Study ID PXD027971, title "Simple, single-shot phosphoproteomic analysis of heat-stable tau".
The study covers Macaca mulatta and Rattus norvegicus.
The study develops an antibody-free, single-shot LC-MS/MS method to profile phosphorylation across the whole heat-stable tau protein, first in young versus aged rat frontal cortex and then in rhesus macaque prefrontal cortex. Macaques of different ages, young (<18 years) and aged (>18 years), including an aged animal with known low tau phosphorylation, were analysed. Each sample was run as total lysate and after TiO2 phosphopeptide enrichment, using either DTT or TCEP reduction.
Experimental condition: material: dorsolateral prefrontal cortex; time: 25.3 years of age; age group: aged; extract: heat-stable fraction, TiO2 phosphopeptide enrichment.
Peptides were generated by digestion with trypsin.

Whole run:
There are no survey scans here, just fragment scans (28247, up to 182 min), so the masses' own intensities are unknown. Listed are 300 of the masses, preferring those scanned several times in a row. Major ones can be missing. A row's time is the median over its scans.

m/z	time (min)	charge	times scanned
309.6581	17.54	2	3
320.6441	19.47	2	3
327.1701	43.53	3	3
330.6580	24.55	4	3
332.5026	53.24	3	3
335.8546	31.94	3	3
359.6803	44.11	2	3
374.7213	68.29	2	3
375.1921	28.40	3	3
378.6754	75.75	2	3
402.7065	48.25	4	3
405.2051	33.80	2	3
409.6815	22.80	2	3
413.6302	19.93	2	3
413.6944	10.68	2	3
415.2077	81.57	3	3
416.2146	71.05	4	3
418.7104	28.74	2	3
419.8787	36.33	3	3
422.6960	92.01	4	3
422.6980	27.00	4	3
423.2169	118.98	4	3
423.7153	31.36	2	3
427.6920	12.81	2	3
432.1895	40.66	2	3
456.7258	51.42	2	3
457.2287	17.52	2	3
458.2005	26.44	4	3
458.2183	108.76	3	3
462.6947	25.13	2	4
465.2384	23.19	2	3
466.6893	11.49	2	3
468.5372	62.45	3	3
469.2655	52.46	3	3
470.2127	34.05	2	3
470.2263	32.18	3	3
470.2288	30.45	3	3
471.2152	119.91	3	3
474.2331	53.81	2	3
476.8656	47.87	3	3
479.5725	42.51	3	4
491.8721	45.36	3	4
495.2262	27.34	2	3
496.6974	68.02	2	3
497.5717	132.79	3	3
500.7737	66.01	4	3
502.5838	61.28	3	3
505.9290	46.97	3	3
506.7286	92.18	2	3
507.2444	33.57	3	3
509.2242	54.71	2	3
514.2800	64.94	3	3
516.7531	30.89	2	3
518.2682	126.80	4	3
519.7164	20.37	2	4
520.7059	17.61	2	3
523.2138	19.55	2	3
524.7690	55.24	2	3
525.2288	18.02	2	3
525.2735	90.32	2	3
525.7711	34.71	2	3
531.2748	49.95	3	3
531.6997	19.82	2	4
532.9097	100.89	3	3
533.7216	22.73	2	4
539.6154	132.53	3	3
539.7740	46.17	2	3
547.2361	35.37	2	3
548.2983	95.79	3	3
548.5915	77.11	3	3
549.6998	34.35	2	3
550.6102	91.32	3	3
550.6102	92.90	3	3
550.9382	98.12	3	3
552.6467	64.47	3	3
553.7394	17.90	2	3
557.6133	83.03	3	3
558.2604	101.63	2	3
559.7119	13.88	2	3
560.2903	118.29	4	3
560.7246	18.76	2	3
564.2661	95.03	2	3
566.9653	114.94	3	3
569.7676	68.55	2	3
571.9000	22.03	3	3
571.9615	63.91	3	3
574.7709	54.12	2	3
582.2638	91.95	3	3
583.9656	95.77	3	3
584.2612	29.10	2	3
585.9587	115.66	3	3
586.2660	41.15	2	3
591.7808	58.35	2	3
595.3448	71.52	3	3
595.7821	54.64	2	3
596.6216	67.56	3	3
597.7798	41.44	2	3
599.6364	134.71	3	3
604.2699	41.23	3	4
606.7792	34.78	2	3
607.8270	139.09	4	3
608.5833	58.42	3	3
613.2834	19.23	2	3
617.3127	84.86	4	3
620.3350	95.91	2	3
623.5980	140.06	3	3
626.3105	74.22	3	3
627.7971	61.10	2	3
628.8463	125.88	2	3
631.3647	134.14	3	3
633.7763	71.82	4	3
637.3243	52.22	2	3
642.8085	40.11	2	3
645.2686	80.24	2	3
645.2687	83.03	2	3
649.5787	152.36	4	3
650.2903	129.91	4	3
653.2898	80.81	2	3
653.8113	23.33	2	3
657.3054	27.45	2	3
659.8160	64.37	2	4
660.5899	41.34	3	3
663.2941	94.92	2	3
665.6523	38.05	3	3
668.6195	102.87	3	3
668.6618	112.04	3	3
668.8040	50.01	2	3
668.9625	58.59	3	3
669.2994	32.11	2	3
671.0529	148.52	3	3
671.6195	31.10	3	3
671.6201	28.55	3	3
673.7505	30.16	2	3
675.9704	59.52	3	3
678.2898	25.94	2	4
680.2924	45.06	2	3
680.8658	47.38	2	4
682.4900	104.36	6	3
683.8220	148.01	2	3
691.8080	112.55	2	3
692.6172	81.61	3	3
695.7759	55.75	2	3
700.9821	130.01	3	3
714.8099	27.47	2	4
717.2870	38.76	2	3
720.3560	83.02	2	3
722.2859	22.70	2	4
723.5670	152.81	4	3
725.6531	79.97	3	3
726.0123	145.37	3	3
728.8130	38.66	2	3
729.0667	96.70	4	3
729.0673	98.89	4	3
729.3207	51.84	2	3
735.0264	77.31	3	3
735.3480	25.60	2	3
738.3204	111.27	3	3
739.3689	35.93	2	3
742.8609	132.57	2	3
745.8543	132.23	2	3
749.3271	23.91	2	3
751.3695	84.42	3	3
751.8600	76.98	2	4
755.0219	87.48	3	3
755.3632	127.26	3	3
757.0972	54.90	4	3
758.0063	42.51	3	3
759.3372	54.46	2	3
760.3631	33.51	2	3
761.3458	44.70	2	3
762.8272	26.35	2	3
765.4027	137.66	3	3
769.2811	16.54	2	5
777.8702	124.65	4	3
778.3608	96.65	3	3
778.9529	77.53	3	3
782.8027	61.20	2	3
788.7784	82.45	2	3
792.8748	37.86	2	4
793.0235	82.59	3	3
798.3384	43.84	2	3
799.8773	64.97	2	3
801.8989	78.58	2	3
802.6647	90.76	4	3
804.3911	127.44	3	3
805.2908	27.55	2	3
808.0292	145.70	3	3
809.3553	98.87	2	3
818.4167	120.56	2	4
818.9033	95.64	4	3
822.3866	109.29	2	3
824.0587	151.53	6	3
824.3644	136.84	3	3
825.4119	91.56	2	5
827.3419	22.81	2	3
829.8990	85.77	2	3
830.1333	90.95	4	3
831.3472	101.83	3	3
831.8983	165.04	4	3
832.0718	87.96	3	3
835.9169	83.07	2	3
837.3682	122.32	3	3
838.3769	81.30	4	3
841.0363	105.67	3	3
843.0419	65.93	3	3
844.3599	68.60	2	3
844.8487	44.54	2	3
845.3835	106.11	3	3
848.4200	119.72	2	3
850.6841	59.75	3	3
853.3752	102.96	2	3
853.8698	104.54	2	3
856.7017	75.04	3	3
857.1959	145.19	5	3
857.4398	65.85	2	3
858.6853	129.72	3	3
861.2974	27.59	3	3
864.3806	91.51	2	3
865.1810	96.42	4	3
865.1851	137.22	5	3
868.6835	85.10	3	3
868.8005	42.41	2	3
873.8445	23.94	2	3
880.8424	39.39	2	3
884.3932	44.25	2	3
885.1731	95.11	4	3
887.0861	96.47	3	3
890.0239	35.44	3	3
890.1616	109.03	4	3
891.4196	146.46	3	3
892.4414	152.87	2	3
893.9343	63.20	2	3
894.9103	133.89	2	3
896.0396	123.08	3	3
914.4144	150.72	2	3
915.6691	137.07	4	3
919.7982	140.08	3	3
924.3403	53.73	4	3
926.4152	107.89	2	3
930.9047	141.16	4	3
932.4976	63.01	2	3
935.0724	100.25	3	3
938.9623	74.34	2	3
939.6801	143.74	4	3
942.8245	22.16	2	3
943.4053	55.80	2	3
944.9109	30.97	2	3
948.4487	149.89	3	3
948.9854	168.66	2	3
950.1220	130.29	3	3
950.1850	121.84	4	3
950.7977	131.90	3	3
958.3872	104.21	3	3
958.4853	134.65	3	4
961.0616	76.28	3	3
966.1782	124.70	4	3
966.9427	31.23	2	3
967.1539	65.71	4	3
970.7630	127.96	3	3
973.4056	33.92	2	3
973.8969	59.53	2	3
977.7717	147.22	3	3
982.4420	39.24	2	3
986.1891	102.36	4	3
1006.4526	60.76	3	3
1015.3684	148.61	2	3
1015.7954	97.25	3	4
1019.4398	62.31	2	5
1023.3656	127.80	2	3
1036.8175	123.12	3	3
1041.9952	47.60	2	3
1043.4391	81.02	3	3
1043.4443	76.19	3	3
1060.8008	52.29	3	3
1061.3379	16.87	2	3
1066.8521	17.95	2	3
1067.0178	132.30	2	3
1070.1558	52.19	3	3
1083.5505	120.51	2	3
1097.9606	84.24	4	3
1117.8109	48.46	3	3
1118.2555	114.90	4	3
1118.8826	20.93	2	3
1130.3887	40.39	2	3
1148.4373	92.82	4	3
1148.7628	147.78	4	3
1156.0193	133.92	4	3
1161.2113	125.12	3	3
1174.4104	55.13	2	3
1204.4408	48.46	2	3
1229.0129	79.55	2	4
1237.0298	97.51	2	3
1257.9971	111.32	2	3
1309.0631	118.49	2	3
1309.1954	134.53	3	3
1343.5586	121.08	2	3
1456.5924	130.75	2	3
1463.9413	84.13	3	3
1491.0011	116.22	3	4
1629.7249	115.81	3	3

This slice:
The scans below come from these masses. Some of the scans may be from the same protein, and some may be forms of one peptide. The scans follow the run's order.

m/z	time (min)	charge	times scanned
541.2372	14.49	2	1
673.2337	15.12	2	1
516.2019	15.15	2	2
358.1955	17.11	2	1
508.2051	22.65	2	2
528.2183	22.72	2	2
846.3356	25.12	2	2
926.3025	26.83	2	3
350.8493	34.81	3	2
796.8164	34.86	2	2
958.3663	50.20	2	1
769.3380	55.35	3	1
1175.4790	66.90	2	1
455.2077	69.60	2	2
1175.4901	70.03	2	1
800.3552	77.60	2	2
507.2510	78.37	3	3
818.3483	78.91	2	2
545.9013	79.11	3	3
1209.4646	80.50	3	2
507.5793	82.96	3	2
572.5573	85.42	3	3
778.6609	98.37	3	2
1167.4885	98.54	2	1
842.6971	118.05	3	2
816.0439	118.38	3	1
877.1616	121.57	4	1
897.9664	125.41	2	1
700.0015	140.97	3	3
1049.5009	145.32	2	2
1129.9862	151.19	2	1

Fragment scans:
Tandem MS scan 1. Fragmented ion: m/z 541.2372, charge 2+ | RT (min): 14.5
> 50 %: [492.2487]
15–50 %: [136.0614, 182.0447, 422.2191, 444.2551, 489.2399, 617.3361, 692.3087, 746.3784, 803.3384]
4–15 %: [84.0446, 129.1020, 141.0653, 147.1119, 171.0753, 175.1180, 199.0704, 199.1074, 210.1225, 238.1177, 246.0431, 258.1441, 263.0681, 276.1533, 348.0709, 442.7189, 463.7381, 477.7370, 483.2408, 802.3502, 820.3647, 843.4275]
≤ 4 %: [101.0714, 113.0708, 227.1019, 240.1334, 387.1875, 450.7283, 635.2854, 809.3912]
Matches:
1. GT[+79.9663]PEKANER (0.99)
From: a variant or close relative of Erythrocyte membrane protein band 4.1 like 1 (EPB41L1, F6UAX5)
Fragment assignments: 175.12 y1; 489.24 y4; 617.34 y5; 746.38 y6; 843.43 y7; 422.22 y7²⁺; 463.74 y8-H3PO4²⁺; 141.07 b2-H3PO4; 238.12 b3-H3PO4; 492.25 prec-H3PO4²⁺; 199.11 int PE-CO; 227.10 int PE; 240.13 int EK-H2O; 258.14 int EK; 84.04 E-H2O immonium

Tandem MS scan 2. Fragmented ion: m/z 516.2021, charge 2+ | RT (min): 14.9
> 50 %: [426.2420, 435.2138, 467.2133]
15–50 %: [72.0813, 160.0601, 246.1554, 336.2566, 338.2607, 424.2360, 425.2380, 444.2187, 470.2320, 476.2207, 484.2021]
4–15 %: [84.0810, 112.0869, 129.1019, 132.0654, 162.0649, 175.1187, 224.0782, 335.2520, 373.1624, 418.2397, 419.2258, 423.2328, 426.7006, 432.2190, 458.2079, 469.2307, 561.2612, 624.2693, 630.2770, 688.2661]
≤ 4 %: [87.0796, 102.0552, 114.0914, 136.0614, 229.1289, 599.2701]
Matches:
1. RM[+15.9949]S[+79.9663]EGEAR (0.99)
From: Erythrocyte membrane protein band 4.1 like 1 (EPB41L1, F6UAX5)
Fragment assignments: 175.12 y1; 246.16 y2; 432.22 y4; 561.26 y5; 229.13 y2-NH3; 630.28 y6-H3PO4; 373.16 b3-H3PO4; 688.27 b6-H3PO4; 467.21 prec-H3PO4²⁺; 484.20 prec-CH4SO²⁺; 102.06 E immonium; 112.09 R-NH3 immonium

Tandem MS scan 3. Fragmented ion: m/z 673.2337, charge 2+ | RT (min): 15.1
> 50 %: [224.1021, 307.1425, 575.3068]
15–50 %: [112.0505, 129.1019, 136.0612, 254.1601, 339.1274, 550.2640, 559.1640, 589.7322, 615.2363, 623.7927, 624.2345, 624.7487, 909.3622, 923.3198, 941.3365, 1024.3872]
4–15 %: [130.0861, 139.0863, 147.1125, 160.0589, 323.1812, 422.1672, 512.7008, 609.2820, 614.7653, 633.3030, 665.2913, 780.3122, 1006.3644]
Matches:
1. S[+79.9663]PGDEDDKDC[+57.0215]K (0.99)
From: HDGF like 3 (HDGFL3, F7EE47)
Fragment assignments: 147.11 y1; 307.14 y2; 422.17 y3; 550.26 y4; 665.29 y5; 780.31 y6; 909.36 y7; 1024.39 y8; 512.70 y8²⁺; 589.73 y10²⁺; 129.10 y1-H2O; 130.09 y1-NH3; 1006.36 y8-H2O; 224.10 b3-H3PO4; 339.13 b4-H3PO4; 941.34 b9-H3PO4

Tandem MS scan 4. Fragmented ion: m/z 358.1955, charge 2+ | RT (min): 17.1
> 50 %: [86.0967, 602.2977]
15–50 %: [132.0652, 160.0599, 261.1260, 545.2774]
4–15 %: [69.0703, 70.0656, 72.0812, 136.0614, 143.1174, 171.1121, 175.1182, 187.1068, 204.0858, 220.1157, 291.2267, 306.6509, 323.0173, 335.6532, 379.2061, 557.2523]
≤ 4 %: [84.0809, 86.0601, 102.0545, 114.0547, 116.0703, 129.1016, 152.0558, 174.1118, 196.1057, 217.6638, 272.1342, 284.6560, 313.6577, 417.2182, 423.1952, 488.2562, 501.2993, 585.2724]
Matches:
1. IGGAQNR (0.90)
From: Macrophage migration inhibitory factor (MIF, Q6DN04)
Fragment assignments: 175.12 y1; 417.22 y3; 488.26 y4; 545.28 y5; 602.30 y6; 171.11 b2; 272.13 y2-NH3; 585.27 y6-NH3; 143.12 a2; 86.10 L/I immonium

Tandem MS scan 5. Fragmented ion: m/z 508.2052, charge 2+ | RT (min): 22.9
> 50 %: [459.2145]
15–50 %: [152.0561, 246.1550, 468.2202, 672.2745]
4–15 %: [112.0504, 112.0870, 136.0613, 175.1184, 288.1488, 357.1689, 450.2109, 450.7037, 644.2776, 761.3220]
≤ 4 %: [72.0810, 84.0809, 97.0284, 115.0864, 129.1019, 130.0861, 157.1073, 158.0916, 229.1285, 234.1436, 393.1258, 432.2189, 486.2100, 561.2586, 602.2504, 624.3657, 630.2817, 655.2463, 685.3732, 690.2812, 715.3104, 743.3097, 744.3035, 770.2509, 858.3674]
Relative to scan 2, the neutral mass is about 15.99 Da lighter. Shared peaks include scan 2's y1, y2, y4 and y5.
Matches:
1. RMS[+79.9663]EGEAR (0.99)
From: Erythrocyte membrane protein band 4.1 like 1 (EPB41L1, F6UAX5)
Fragment assignments: 175.12 y1; 246.16 y2; 432.22 y4; 561.26 y5; 288.15 b2; 770.25 b6; 157.11 y1-H2O; 158.09 y1-NH3; 229.13 y2-NH3; 630.28 y6-H3PO4; 761.32 y7-H3PO4; 357.17 b3-H3PO4; 486.21 b4-H3PO4; 672.27 b6-H3PO4; 743.31 b7-H3PO4; 459.21 prec-H3PO4²⁺; 112.09 R-NH3 immonium

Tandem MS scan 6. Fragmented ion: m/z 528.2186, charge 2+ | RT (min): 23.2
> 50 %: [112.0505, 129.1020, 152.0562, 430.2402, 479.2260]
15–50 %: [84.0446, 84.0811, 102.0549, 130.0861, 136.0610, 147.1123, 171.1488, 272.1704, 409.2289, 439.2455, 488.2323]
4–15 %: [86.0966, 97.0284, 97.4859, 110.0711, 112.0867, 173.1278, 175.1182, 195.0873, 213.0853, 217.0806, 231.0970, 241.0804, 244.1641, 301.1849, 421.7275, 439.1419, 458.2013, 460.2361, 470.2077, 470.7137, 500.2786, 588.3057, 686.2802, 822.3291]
Matches: unidentified

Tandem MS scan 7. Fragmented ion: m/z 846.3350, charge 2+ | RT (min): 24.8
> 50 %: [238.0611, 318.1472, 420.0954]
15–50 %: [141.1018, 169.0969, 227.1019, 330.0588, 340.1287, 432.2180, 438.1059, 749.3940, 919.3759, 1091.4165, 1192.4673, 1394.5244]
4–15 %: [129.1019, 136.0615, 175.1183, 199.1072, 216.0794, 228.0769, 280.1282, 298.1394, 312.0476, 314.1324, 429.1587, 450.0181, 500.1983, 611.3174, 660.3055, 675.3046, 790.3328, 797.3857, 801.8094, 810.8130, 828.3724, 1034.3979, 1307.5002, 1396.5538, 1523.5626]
Matches:
1. APESDTGDEDQDQER (0.99)
From: Erythrocyte membrane protein band 4.1 like 1 (EPB41L1, F6UAX5)
Fragment assignments: 175.12 y1; 432.22 y3; 675.30 y5; 790.33 y6; 919.38 y7; 1034.40 y8; 1091.42 y9; 1192.47 y10; 1307.50 y11; 1394.52 y12; 1523.56 y13; 810.81 y14²⁺; 169.10 b2; 298.14 b3; 500.20 b5; 801.81 y14-H2O²⁺; 280.13 b3-H2O; 141.10 a2; 314.13 int PES; 429.16 int PESD

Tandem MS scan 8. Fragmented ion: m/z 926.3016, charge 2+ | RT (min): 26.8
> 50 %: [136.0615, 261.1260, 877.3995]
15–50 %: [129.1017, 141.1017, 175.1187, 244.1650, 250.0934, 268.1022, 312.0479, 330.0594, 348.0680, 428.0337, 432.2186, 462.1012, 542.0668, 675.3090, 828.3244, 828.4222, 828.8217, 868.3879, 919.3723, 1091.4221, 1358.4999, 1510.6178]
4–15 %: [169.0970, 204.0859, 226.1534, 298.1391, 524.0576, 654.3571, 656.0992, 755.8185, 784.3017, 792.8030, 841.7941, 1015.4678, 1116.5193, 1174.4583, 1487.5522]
Relative to scan 7, this peptide measures about 159.93 Da heavier. Shared peaks include scan 7's b2, b3, y1, y3, y5, y7 and y9.
Matches:
1. APES[+79.9663]DT[+79.9663]GDEDQDQER (0.99)
From: Erythrocyte membrane protein band 4.1 like 1 (EPB41L1, F6UAX5)
Fragment assignments: 175.12 y1; 432.22 y3; 675.31 y5; 919.37 y7; 1091.42 y9; 169.10 b2; 298.14 b3; 1174.46 y10-H3PO4; 841.79 y14-H3PO4²⁺; 141.10 a2

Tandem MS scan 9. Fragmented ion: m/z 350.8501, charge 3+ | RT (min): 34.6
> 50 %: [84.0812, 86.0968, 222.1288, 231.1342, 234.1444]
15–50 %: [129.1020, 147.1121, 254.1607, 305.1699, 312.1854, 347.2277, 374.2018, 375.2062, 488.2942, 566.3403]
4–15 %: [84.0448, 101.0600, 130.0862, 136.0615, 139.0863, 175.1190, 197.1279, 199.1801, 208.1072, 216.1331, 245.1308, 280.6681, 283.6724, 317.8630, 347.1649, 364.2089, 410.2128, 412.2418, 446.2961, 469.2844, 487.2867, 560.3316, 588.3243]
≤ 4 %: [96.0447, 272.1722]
Matches:
1. RPSS[+79.9663]PVISK (0.75)
2. RPS[+79.9663]SPVISK (0.25)
From: MAP7 domain containing 2 (MAP7D2, A0A1D5Q3T0)
Fragment assignments for the first candidate: 147.11 y1; 234.14 y2; 347.23 y3; 446.30 y4; 254.16 b2; 129.10 y1-H2O; 130.09 y1-NH3; 216.13 y2-H2O; 347.16 y6-NH3²⁺; 410.21 b4-H3PO4; 84.08 K-NH3 immonium; 86.10 L/I immonium

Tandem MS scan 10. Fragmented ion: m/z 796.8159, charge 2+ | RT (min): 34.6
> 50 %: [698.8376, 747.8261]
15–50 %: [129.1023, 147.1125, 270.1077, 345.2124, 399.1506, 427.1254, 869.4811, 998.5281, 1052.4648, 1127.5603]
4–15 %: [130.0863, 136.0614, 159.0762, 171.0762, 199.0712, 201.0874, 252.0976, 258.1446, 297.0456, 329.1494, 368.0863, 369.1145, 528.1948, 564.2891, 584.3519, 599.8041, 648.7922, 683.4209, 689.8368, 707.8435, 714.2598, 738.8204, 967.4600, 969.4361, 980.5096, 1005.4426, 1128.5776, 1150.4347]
Matches:
1. S[+79.9663]EAEEGEVRT[+79.9663]PTK (0.99)
From: Erythrocyte membrane protein band 4.1 like 1 (EPB41L1, F6UAX5)
Fragment assignments: 147.11 y1; 345.21 y3; 967.46 y8; 648.79 y11²⁺; 297.05 b2; 368.09 b3; 129.10 y1-H2O; 130.09 y1-NH3; 584.35 y5-H3PO4; 683.42 y6-H3PO4; 869.48 y8-H3PO4; 998.53 y9-H3PO4; 1127.56 y10-H3PO4; 564.29 y10-H3PO4²⁺; 599.80 y11-H3PO4²⁺; 199.07 b2-H3PO4; 270.11 b3-H3PO4; 399.15 b4-H3PO4; 528.19 b5-H3PO4; 714.26 b7-H3PO4; 969.44 b9-H3PO4; 1150.43 b10-H3PO4; 747.83 prec-H3PO4²⁺; 201.09 int EA

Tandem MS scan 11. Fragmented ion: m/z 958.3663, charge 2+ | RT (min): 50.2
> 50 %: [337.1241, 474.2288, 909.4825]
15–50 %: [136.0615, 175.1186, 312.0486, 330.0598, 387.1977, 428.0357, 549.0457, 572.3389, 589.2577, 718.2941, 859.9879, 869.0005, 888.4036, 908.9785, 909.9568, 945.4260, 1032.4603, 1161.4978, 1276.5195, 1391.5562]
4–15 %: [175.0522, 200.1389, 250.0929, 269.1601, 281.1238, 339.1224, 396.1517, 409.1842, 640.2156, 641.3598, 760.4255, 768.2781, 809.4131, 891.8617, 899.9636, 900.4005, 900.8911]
Matches:
1. GATS[+79.9663]QDDESGGIEDSPDR (0.65)
2. GAT[+79.9663]SQDDESGGIEDSPDR (0.35)
From: Erythrocyte membrane protein band 4.1 like 1 (EPB41L1, F6UAX5)
Fragment assignments for the first candidate: 175.12 y1; 387.20 y3; 474.23 y4; 589.26 y5; 718.29 y6; 888.40 y8; 945.43 y9; 1032.46 y10; 1161.50 y11; 1276.52 y12; 1391.56 y13

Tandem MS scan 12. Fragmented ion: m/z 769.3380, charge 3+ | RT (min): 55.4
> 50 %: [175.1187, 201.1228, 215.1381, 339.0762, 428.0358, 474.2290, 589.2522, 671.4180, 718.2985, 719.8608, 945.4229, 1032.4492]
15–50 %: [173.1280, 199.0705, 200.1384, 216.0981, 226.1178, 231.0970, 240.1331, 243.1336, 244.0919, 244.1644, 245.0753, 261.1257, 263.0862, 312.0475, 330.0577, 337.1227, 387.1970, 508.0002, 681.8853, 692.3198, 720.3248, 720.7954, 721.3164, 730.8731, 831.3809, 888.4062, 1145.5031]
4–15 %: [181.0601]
Matches:
1. DLNKGATSQDDESGGIEDSPDR (0.90)
From: Erythrocyte membrane protein band 4.1 like 1 (EPB41L1, F6UAX5)
Fragment assignments: 175.12 y1; 387.20 y3; 474.23 y4; 589.25 y5; 718.30 y6; 831.38 y7; 888.41 y8; 945.42 y9; 1032.45 y10; 1145.50 b11; 201.12 a2; 215.14 int IE-CO; 216.10 int SQ; 243.13 int IE; 244.09 int QD; 245.08 int DE

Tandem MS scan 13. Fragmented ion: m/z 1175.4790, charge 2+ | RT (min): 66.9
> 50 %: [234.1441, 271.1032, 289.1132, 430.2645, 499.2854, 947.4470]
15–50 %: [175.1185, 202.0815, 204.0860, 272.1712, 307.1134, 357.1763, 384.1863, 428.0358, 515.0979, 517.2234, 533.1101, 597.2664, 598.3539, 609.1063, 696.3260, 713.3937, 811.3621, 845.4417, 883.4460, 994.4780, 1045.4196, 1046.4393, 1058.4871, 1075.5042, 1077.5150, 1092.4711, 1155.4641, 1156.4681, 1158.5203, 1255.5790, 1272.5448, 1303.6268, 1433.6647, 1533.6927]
Matches:
1. SNSLDDSTEEVQSM[+15.9949]DVS[+79.9663]PVSK (0.90)
From: MAP7 domain containing 2 (MAP7D2, A0A1D5Q3T0)
Fragment assignments: 234.14 y2; 430.26 y4; 597.27 y5; 696.33 y6; 811.36 y7; 1045.42 y9; 1272.54 y11; 202.08 b2; 289.11 b3; 517.22 b5; 499.29 y5-H3PO4; 598.35 y6-H3PO4; 947.45 y9-H3PO4; 1075.50 y10-H3PO4; 1155.46 y10-H2O; 1156.47 y10-NH3; 1303.63 y12-H3PO4; 1533.69 y14-H3PO4; 271.10 b3-H2O; 384.19 b4-H2O; 357.18 int EVQ

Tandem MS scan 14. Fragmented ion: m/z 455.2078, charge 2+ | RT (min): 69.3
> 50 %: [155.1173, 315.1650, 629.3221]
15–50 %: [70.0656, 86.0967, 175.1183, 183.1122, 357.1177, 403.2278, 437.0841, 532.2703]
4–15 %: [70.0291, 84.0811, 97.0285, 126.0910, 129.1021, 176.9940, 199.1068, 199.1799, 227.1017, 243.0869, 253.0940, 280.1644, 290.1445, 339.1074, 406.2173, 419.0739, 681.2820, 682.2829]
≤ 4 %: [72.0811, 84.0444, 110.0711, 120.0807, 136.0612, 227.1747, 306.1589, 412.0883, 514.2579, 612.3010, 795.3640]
Matches:
1. S[+79.9663]LPELDR (0.99)
From: Erythrocyte membrane protein band 4.1 like 1 (EPB41L1, F6UAX5)
Fragment assignments: 175.12 y1; 290.14 y2; 403.23 y3; 532.27 y4; 629.32 y5; 315.17 y5²⁺; 514.26 y4-H2O; 612.30 y5-NH3; 306.16 y5-H2O²⁺; 183.11 b2-H3PO4; 280.16 b3-H3PO4; 253.09 a2; 406.22 prec-H3PO4²⁺; 199.11 int PE-CO; 227.10 int PE; 70.07 P immonium; 84.04 E-H2O immonium; 86.10 L/I immonium

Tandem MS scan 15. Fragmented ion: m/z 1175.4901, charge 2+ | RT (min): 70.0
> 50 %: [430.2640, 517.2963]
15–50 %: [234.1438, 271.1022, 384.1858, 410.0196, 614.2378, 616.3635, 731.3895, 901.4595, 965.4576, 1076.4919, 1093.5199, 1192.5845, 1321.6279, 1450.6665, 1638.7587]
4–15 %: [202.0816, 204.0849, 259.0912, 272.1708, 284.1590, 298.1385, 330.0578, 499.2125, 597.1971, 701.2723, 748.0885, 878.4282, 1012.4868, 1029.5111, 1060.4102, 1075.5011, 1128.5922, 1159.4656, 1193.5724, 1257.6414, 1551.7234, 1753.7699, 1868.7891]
The same precursor as scan 13, but 3 min later. A modification may sit on another residue here, which would move the fragments between the two sites. The peaks in common include scan 13's b2, y2 and y4.
Matches:
1. SNS[+79.9663]LDDSTEEVQSM[+15.9949]DVSPVSK (0.98)
From: MAP7 domain containing 2 (MAP7D2, A0A1D5Q3T0)
Fragment assignments: 234.14 y2; 430.26 y4; 517.30 y5; 616.36 y6; 731.39 y7; 878.43 y8; 965.46 y9; 1093.52 y10; 1192.58 y11; 1321.63 y12; 1450.67 y13; 1551.72 y14; 1638.76 y15; 1753.77 y16; 1868.79 y17; 202.08 b2; 901.46 y9-CH4SO; 1029.51 y10-CH4SO; 1075.50 y10-H2O; 1076.49 y10-NH3; 1128.59 y11-CH4SO; 271.10 b3-H3PO4; 384.19 b4-H3PO4; 499.21 b5-H3PO4; 614.24 b6-H3PO4; 701.27 b7-H3PO4; 1060.41 b10-H3PO4; 1159.47 b11-H3PO4; 259.09 int EE; 284.16 int VSP

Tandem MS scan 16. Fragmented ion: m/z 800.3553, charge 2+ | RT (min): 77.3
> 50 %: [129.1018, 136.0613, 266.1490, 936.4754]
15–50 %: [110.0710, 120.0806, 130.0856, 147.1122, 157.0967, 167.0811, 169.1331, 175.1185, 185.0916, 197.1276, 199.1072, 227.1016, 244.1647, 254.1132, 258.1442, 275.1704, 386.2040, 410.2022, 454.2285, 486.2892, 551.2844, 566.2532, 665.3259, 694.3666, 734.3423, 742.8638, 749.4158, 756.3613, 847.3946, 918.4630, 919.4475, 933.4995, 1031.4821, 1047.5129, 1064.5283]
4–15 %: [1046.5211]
Matches:
1. GDS[+79.9663]PVQGTINFEQK (0.90)
From: Superoxide dismutase [Cu-Zn] (SOD1, Q8HXQ0)
Fragment assignments: 147.11 y1; 275.17 y2; 551.28 y4; 665.33 y5; 936.48 y8; 1064.53 y9; 129.10 y1-H2O; 130.09 y1-NH3; 258.14 y2-NH3; 386.20 y3-H2O; 918.46 y8-H2O; 919.45 y8-NH3; 1046.52 y9-H2O; 1047.51 y9-NH3; 566.25 b6-H3PO4; 169.13 int PV-CO; 197.13 int PV; 120.08 F immonium

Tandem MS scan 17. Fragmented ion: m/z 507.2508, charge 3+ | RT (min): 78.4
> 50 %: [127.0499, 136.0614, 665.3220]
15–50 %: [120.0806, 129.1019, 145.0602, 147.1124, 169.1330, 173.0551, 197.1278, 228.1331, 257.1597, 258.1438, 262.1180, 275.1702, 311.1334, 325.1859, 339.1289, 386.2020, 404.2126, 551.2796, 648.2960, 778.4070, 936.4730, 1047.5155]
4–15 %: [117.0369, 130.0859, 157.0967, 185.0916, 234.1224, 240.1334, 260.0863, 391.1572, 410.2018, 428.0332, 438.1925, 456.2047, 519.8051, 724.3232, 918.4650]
Relative to scan 16, this peptide measures about 79.97 Da lighter. Shared peaks include that scan's y1, y2, y4, y5 and y8.
Matches:
1. GDSPVQGTINFEQK (0.99)
From: Superoxide dismutase [Cu-Zn] (SOD1, Q8HXQ0)
Fragment assignments: 147.11 y1; 275.17 y2; 404.21 y3; 551.28 y4; 665.32 y5; 778.41 y6; 936.47 y8; 173.06 b2; 260.09 b3; 456.20 b5; 129.10 y1-H2O; 130.09 y1-NH3; 257.16 y2-H2O; 258.14 y2-NH3; 386.20 y3-H2O; 648.30 y5-NH3; 918.47 y8-H2O; 1047.52 y9-NH3; 339.13 b4-H2O; 438.19 b5-H2O; 724.32 b8-H2O; 145.06 a2; 157.10 int SP-CO; 169.13 int PV-CO; 185.09 int SP; 197.13 int PV; 228.13 int VQ; 234.12 int NF-CO; 262.12 int NF; 325.19 int PVQ; 391.16 int NFE; 120.08 F immonium

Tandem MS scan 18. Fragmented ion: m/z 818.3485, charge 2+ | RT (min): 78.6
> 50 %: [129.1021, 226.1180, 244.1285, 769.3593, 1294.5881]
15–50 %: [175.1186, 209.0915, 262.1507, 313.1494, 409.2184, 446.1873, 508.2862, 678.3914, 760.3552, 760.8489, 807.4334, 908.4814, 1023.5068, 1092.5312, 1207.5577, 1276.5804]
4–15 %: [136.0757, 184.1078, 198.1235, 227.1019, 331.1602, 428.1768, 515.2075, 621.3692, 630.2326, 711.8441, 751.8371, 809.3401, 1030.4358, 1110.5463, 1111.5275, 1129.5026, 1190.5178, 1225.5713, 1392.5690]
Matches:
1. DKSDS[+79.9663]DTEGLVFSR (0.99)
From: Erythrocyte membrane protein band 4.1 like 1 (EPB41L1, F6UAX5)
Fragment assignments: 175.12 y1; 262.15 y2; 409.22 y3; 508.29 y4; 621.37 y5; 678.39 y6; 807.43 y7; 908.48 y8; 1023.51 y9; 1392.57 y12; 244.13 b2; 331.16 b3; 446.19 b4; 1092.53 y10-H3PO4; 1207.56 y11-H3PO4; 1294.59 y12-H3PO4; 711.84 y13-H3PO4²⁺; 226.12 b2-H2O; 227.10 b2-NH3; 313.15 b3-H2O; 428.18 b4-H2O; 515.21 b5-H3PO4; 630.23 b6-H3PO4; 1030.44 b10-H3PO4; 1129.50 b11-H3PO4; 769.36 prec-H3PO4²⁺; 809.34 prec-H2O²⁺

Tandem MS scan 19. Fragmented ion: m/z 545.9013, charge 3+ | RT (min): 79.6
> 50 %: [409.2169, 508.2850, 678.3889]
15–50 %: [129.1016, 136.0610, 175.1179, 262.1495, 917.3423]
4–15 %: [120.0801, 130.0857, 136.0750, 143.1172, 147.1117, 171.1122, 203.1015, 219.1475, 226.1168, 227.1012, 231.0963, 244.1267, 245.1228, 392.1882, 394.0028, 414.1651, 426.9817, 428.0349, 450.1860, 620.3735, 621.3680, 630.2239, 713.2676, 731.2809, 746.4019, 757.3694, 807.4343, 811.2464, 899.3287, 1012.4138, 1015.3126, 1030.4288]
Same neutral mass as scan 18, in a different charge state. Recurring here: scan 18's b2, y1, y2, y3, y4, y5, y6 and y7.
Matches:
1. DKSDS[+79.9663]DTEGLVFSR (0.60)
2. DKS[+79.9663]DSDTEGLVFSR (0.35)
From: Erythrocyte membrane protein band 4.1 like 1 (EPB41L1, F6UAX5)
Fragment assignments for the first candidate: 175.12 y1; 262.15 y2; 409.22 y3; 508.29 y4; 621.37 y5; 678.39 y6; 807.43 y7; 244.13 b2; 1015.31 b9; 245.12 y2-NH3; 392.19 y3-NH3; 226.12 b2-H2O; 227.10 b2-NH3; 811.25 b7-H2O; 917.34 b9-H3PO4; 1030.43 b10-H3PO4; 143.12 int GL-CO; 171.11 int GL; 203.10 int TE-CO; 231.10 int TE; 120.08 F immonium

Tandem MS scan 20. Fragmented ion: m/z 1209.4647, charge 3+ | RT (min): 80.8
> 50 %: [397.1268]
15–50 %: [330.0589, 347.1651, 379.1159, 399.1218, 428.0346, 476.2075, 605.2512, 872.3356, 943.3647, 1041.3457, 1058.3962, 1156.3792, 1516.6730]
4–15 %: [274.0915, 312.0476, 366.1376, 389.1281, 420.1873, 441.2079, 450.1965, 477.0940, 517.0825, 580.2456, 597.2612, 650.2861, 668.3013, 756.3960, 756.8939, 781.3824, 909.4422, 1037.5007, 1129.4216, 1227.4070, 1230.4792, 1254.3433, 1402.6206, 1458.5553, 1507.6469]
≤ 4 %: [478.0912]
Matches:
1. FTGYQAIQQQSSSETEGEGGNTADAS[+79.9663]S[+79.9663]EEEGDR as its M+1 isotope (0.80)
2. FTGYQAIQQQSSSETEGEGGN[+0.9840]TADAS[+79.9663]S[+79.9663]EEEGDR (0.05)
3. another sequence or form (0.15)
From: HDGF like 3 (HDGFL3, F7EE47)
Fragment assignments for the first candidate: 347.17 y3; 476.21 y4; 605.25 y5; 1254.34 y10; 597.26 b5; 668.30 b6; 781.38 b7; 909.44 b8; 1037.50 b9; 1041.35 y9-H3PO4; 1156.38 y10-H3PO4; 1227.41 y11-H3PO4; 650.29 b6-H2O; 420.19 int GYQA; 450.20 int TGYQ

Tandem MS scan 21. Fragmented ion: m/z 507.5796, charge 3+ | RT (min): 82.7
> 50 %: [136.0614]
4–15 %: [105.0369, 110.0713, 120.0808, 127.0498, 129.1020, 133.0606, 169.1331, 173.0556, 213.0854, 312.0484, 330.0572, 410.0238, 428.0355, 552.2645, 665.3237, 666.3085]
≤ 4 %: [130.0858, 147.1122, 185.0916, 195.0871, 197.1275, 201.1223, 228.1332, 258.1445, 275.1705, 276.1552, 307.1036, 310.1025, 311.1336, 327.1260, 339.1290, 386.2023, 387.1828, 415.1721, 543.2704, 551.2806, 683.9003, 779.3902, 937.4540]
Compared with scan 17, the neutral mass is about 0.99 Da heavier. The peaks in common include that scan's b2, y1, y2 and y4. Shifted by that mass: that scan's y5 to 666.31, y6 to 779.39, y8 to 937.45.
Matches:
1. GDSPVQGTIN[+0.9840]FEQK (0.70)
2. GDSPVQGTINFEQ[+0.9840]K (0.20)
From: Superoxide dismutase [Cu-Zn] (SOD1, Q8HXQ0)
Fragment assignments for the first candidate: 147.11 y1; 275.17 y2; 551.28 y4; 666.31 y5; 779.39 y6; 937.45 y8; 173.06 b2; 129.10 y1-H2O; 130.09 y1-NH3; 258.14 y2-NH3; 386.20 y3-H2O; 387.18 y3-NH3; 339.13 b4-H2O; 120.08 F immonium

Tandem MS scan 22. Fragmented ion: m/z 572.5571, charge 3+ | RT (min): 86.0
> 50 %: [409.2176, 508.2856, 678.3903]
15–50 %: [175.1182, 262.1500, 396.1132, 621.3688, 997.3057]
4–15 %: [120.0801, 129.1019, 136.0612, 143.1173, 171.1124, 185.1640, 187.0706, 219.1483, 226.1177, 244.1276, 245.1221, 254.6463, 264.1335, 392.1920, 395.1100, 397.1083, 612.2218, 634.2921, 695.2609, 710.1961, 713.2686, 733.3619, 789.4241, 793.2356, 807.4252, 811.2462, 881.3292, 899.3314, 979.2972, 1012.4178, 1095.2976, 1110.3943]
Compared with scan 18, the neutral mass is about 79.97 Da heavier. The peaks in common include scan 18's b2, y1, y2, y3, y4, y5, y6 and y7.
Matches:
1. DKS[+79.9663]DS[+79.9663]DTEGLVFSR (0.90)
From: Erythrocyte membrane protein band 4.1 like 1 (EPB41L1, F6UAX5)
Fragment assignments: 175.12 y1; 262.15 y2; 409.22 y3; 508.29 y4; 254.65 y4²⁺; 621.37 y5; 678.39 y6; 807.43 y7; 244.13 b2; 245.12 y2-NH3; 392.19 y3-NH3; 789.42 y7-H2O; 226.12 b2-H2O; 710.20 b6-H3PO4; 811.25 b7-H3PO4; 997.31 b9-H3PO4; 1110.39 b10-H3PO4; 143.12 int GL-CO; 171.11 int GL; 187.07 int EG; 120.08 F immonium

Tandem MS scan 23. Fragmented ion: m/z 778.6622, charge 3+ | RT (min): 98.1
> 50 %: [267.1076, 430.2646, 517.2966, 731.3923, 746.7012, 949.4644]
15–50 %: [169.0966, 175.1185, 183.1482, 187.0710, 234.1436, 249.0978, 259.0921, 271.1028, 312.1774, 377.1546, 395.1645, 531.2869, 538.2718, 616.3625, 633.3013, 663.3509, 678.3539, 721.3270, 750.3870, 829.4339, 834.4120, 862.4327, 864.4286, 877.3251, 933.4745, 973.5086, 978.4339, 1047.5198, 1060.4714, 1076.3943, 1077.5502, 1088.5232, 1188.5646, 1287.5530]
Matches:
1. S[+79.9663]NSLDDSTEEVQSMDVSPVSK (0.50)
2. SNS[+79.9663]LDDSTEEVQSMDVSPVSK (0.20)
3. SNSLDDS[+79.9663]TEEVQSMDVSPVSK (0.15)
4. SNSLDDST[+79.9663]EEVQSMDVSPVSK (0.05)
From: MAP7 domain containing 2 (MAP7D2, A0A1D5Q3T0)
Fragment assignments for the first candidate: 234.14 y2; 430.26 y4; 517.30 y5; 616.36 y6; 731.39 y7; 862.43 y8; 949.46 y9; 271.10 b3-H3PO4

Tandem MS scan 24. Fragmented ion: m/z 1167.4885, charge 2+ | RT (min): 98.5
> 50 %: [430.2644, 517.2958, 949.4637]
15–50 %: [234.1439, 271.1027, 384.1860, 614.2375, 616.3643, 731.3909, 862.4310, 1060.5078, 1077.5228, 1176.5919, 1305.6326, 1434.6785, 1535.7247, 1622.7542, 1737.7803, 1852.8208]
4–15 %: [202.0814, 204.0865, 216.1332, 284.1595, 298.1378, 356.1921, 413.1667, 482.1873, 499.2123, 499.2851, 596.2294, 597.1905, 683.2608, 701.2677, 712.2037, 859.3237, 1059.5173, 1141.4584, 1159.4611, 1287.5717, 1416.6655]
Compared with scan 13, this peptide measures about 15.98 Da lighter. Recurring here: scan 13's b2, y2 and y4.
Matches:
1. SNS[+79.9663]LDDSTEEVQSMDVSPVSK (0.98)
From: MAP7 domain containing 2 (MAP7D2, A0A1D5Q3T0)
Fragment assignments: 234.14 y2; 430.26 y4; 517.30 y5; 616.36 y6; 731.39 y7; 862.43 y8; 949.46 y9; 1077.52 y10; 1176.59 y11; 1305.63 y12; 1434.68 y13; 1535.72 y14; 1622.75 y15; 1737.78 y16; 1852.82 y17; 202.08 b2; 597.19 b5; 216.13 y2-H2O; 499.29 y5-H2O; 1059.52 y10-H2O; 1416.67 y13-H2O; 271.10 b3-H3PO4; 384.19 b4-H3PO4; 499.21 b5-H3PO4; 614.24 b6-H3PO4; 701.27 b7-H3PO4; 284.16 int VSP

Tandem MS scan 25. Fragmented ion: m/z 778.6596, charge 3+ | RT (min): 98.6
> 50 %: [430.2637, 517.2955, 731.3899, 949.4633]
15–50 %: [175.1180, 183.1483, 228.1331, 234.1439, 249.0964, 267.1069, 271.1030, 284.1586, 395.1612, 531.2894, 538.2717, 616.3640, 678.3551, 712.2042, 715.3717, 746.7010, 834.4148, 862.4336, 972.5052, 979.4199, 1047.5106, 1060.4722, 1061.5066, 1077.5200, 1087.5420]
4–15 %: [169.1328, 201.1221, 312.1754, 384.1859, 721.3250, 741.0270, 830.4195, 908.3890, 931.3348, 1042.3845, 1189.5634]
Same neutral mass as scan 24, in a different charge state and at about the same time. A modification may sit on another residue here, which would move the fragments between the two sites. Shared peaks include scan 24's y2, y4, y5, y6, y7, y8, y9 and y10.
Matches:
1. S[+79.9663]NSLDDSTEEVQSMDVSPVSK (0.50)
2. SNS[+79.9663]LDDSTEEVQSMDVSPVSK (0.25)
3. SNSLDDS[+79.9663]TEEVQSMDVSPVSK (0.15)
4. SNSLDDST[+79.9663]EEVQSMDVSPVSK (0.05)
From: MAP7 domain containing 2 (MAP7D2, A0A1D5Q3T0)
Fragment assignments for the first candidate: 234.14 y2; 430.26 y4; 517.30 y5; 616.36 y6; 731.39 y7; 862.43 y8; 949.46 y9; 1077.52 y10; 271.10 b3-H3PO4; 384.19 b4-H3PO4; 201.12 int SL; 228.13 int VQ; 284.16 int VSP

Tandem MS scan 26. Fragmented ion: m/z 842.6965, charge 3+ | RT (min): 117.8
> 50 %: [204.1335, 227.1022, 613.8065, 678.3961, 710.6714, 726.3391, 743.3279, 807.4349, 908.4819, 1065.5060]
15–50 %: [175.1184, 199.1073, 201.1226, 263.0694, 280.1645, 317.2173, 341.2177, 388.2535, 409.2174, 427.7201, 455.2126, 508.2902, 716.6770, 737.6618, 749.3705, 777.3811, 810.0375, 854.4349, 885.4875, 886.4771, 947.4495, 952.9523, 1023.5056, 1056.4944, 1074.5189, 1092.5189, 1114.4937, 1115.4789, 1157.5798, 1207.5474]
Against scan 22, this peptide measures about 810.42 Da heavier. Shared peaks include that scan's y1, y3, y4, y6 and y7.
Matches:
1. SLPELDRDKS[+79.9663]DS[+79.9663]DTEGLVFSR (0.90)
2. S[+79.9663]LPELDRDKSDS[+79.9663]DTEGLVFSR (0.05)
From: Erythrocyte membrane protein band 4.1 like 1 (EPB41L1, F6UAX5)
Fragment assignments for the first candidate: 175.12 y1; 409.22 y3; 508.29 y4; 678.40 y6; 807.43 y7; 908.48 y8; 1023.51 y9; 201.12 b2; 1092.52 y10-H3PO4; 1207.55 y11-H3PO4; 1114.49 y19-H3PO4²⁺; 280.16 b3-H2O; 455.21 b8-NH3²⁺; 810.04 prec-H3PO4³⁺; 726.34 int PELDRD

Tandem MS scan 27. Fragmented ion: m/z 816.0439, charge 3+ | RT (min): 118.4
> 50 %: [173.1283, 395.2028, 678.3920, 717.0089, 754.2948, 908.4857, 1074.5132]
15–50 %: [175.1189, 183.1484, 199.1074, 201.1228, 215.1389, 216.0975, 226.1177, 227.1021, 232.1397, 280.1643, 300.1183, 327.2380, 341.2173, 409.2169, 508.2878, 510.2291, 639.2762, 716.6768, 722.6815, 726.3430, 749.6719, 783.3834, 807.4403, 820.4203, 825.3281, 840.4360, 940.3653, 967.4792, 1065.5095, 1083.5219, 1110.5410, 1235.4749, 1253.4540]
Relative to scan 26, this peptide measures about 79.96 Da lighter. Shared peaks include that scan's b2, y1, y3, y4, y6, y7 and y8.
Matches:
1. SLPELDRDKS[+79.9663]DSDTEGLVFSR (0.75)
2. S[+79.9663]LPELDRDKSDSDTEGLVFSR (0.10)
3. another sequence or form (0.15)
From: Erythrocyte membrane protein band 4.1 like 1 (EPB41L1, F6UAX5)
Fragment assignments for the first candidate: 175.12 y1; 409.22 y3; 508.29 y4; 678.39 y6; 807.44 y7; 908.49 y8; 1110.54 y10; 201.12 b2; 1074.51 y19-H3PO4²⁺; 280.16 b3-H2O; 173.13 a2; 783.38 prec-H3PO4³⁺; 726.34 int PELDRD

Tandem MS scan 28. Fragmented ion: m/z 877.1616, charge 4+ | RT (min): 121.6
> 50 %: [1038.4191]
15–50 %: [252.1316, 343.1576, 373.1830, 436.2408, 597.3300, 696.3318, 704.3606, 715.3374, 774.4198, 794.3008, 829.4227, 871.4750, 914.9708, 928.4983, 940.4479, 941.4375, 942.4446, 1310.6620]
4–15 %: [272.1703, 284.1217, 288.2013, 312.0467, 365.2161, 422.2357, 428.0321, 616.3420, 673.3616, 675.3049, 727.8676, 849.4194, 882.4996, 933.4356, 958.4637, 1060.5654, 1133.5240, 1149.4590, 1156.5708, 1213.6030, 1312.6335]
Matches: no peptide assigned

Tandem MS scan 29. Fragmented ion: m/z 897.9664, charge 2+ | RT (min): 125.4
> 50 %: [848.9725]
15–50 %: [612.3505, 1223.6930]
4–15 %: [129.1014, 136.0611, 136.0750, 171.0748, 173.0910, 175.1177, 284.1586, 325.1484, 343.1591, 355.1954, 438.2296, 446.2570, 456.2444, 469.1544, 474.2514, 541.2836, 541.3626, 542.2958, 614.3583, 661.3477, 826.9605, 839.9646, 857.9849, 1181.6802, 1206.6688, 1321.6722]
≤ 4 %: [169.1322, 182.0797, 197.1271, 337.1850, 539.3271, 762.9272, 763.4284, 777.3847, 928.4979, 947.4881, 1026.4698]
Matches:
1. TATSLPVVNFGS[+79.9663]PLRR (0.90)
From: MAP7 domain containing 2 (MAP7D2, A0A1D5Q3T0)
Fragment assignments: 175.12 y1; 541.36 y4; 1026.47 y8; 1321.67 y11; 661.35 y11²⁺; 173.09 b2; 474.25 b5; 928.50 y8-H3PO4; 1223.69 y11-H3PO4; 612.35 y11-H3PO4²⁺; 762.93 y14-H3PO4²⁺; 343.16 b4-H2O; 456.24 b5-H2O; 446.26 a5; 848.97 prec-H3PO4²⁺; 169.13 int PV-CO; 197.13 int PV; 763.43 y14-H3PO4²⁺ iso1

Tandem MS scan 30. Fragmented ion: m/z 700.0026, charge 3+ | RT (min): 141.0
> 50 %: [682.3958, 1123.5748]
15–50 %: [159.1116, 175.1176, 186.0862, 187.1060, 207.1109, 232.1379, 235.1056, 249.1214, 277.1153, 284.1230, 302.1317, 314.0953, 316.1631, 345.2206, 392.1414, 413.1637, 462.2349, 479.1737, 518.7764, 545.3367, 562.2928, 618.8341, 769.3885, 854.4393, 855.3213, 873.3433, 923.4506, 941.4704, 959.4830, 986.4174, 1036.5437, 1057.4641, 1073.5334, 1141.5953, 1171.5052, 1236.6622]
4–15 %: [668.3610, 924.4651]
Matches:
1. VSFEDSVISLS[+79.9663]GDHSIIGR (0.99)
From: Superoxide dismutase [Cu-Zn] (SOD1, Q8HXQ0)
Fragment assignments: 175.12 y1; 232.14 y2; 345.22 y3; 545.34 y5; 682.40 y6; 854.44 y8; 187.11 b2; 462.23 y9-H3PO4²⁺; 1036.54 y10-H3PO4; 518.78 y10-H3PO4²⁺; 1123.57 y11-H3PO4; 562.29 y11-H3PO4²⁺; 1236.66 y12-H3PO4; 618.83 y12-H3PO4²⁺; 668.36 y13-H3PO4²⁺; 769.39 y15-H3PO4²⁺; 316.16 b3-H2O; 159.11 a2; 207.11 int SF-CO; 235.11 int SF; 249.12 int FE-CO; 277.12 int FE; 284.12 int DSV-H2O; 302.13 int DSV; 392.14 int FED; 479.17 int SFED

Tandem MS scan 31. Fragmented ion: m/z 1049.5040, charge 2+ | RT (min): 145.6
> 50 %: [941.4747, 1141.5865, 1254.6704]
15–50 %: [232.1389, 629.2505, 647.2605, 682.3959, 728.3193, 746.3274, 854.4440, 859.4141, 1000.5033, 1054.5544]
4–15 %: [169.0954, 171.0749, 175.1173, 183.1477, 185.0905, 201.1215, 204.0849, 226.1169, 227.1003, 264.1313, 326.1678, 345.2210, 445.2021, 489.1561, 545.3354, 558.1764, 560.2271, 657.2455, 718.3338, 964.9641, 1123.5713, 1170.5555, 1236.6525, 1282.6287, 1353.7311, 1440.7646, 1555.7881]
The same neutral mass as scan 30, at another charge, but 5 min later. A modification may sit on another residue here, which would move the fragments between the two sites. Shared peaks include scan 30's y1, y2, y3, y5, y6 and y8.
Matches:
1. VS[+79.9663]FEDSVISLSGDHSIIGR (0.90)
From: Superoxide dismutase [Cu-Zn] (SOD1, Q8HXQ0)
Fragment assignments: 175.12 y1; 232.14 y2; 345.22 y3; 545.34 y5; 682.40 y6; 854.44 y8; 941.47 y9; 1054.55 y10; 1141.59 y11; 1254.67 y12; 1353.73 y13; 1440.76 y14; 1555.79 y15; 1123.57 y11-H2O; 1236.65 y12-H2O; 169.10 b2-H3PO4; 445.20 b4-H3PO4; 560.23 b5-H3PO4; 647.26 b6-H3PO4; 746.33 b7-H3PO4; 859.41 b8-H3PO4; 1000.50 prec-H3PO4²⁺; 201.12 int IS

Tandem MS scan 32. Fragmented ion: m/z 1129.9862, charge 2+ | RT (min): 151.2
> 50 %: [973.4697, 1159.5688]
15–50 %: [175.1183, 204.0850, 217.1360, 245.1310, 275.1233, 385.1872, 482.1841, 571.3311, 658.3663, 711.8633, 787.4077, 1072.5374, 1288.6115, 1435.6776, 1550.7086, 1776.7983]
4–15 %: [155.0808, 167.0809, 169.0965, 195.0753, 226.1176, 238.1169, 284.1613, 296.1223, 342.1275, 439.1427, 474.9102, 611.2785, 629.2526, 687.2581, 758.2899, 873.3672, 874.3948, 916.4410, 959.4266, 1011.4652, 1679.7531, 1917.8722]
Matches:
1. MIAS[+79.9663]PEDFESVGEESPWIR (0.99)
From: Erythrocyte membrane protein band 4.1 like 1 (EPB41L1, F6UAX5)
Fragment assignments: 175.12 y1; 571.33 y4; 658.37 y5; 787.41 y6; 916.44 y7; 973.47 y8; 1072.54 y9; 1159.57 y10; 1288.61 y11; 1435.68 y12; 1550.71 y13; 1679.75 y14; 1776.80 y15; 245.13 b2; 385.19 b4-H3PO4; 611.28 b6-H3PO4; 217.14 a2; 342.13 int PED

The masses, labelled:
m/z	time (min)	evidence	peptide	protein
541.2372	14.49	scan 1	GT[+79.9663]PEKANER	a variant or close relative of EPB41L1
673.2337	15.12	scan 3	S[+79.9663]PGDEDDKDC[+57.0215]K	HDGFL3
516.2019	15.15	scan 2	RM[+15.9949]S[+79.9663]EGEAR	EPB41L1
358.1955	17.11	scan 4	IGGAQNR	MIF
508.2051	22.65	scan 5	RMS[+79.9663]EGEAR	EPB41L1
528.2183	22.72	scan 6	unknown	-
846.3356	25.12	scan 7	APESDTGDEDQDQER	EPB41L1
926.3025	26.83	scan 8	APES[+79.9663]DT[+79.9663]GDEDQDQER	EPB41L1
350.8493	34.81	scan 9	RPSS[+79.9663]PVISK (site uncertain)	MAP7D2
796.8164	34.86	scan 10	S[+79.9663]EAEEGEVRT[+79.9663]PTK	EPB41L1
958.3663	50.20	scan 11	GATS[+79.9663]QDDESGGIEDSPDR (site uncertain)	EPB41L1
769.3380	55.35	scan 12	DLNKGATSQDDESGGIEDSPDR	EPB41L1
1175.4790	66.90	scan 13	SNSLDDSTEEVQSM[+15.9949]DVS[+79.9663]PVSK	MAP7D2
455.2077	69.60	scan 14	S[+79.9663]LPELDR	EPB41L1
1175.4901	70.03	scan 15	SNS[+79.9663]LDDSTEEVQSM[+15.9949]DVSPVSK	MAP7D2
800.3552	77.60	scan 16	GDS[+79.9663]PVQGTINFEQK	SOD1
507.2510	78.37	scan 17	GDSPVQGTINFEQK	SOD1
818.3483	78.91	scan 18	DKSDS[+79.9663]DTEGLVFSR	EPB41L1
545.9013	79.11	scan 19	DKSDS[+79.9663]DTEGLVFSR (site uncertain)	EPB41L1
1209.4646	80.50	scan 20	FTGYQAIQQQSSSETEGEGGNTADAS[+79.9663]S[+79.9663]EEEGDR as its M+1 isotope (uncertain)	HDGFL3
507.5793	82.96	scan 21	GDSPVQGTIN[+0.9840]FEQK (site uncertain)	SOD1
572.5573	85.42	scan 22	DKS[+79.9663]DS[+79.9663]DTEGLVFSR	EPB41L1
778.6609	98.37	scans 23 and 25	S[+79.9663]NSLDDSTEEVQSMDVSPVSK (site uncertain)	MAP7D2
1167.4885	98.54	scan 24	SNS[+79.9663]LDDSTEEVQSMDVSPVSK	MAP7D2
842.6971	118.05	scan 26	SLPELDRDKS[+79.9663]DS[+79.9663]DTEGLVFSR (site uncertain)	EPB41L1
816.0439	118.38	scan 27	SLPELDRDKS[+79.9663]DSDTEGLVFSR (site uncertain)	EPB41L1
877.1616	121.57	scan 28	unknown	-
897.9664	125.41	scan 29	TATSLPVVNFGS[+79.9663]PLRR	MAP7D2
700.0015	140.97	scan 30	VSFEDSVISLS[+79.9663]GDHSIIGR	SOD1
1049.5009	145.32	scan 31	VS[+79.9663]FEDSVISLSGDHSIIGR	SOD1
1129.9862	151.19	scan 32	MIAS[+79.9663]PEDFESVGEESPWIR	EPB41L1

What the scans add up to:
- Scans 1, 2, 5, 7, 8, 10, 11, 12, 14, 18, 19, 22, 26, 27 and 32: 10 peptides of Erythrocyte membrane protein band 4.1 like 1 (EPB41L1, F6UAX5) or of its close relatives.
- Scans 3 and 20: 2 peptides of HDGF like 3 (HDGFL3, F7EE47). These scans cover residues 96-128 and 162-172 of its 212 residues.
- Scans 9, 13, 15, 23, 24, 25 and 29: 3 peptides of MAP7 domain containing 2 (MAP7D2, A0A1D5Q3T0). These scans cover residues 286-301, 311-319 and 662-682 of its 760 residues.
- Scans 16, 17, 21, 30 and 31: 2 peptides of Superoxide dismutase [Cu-Zn] (SOD1, Q8HXQ0). These scans cover residues 11-24 and 98-116 of its 154 residues.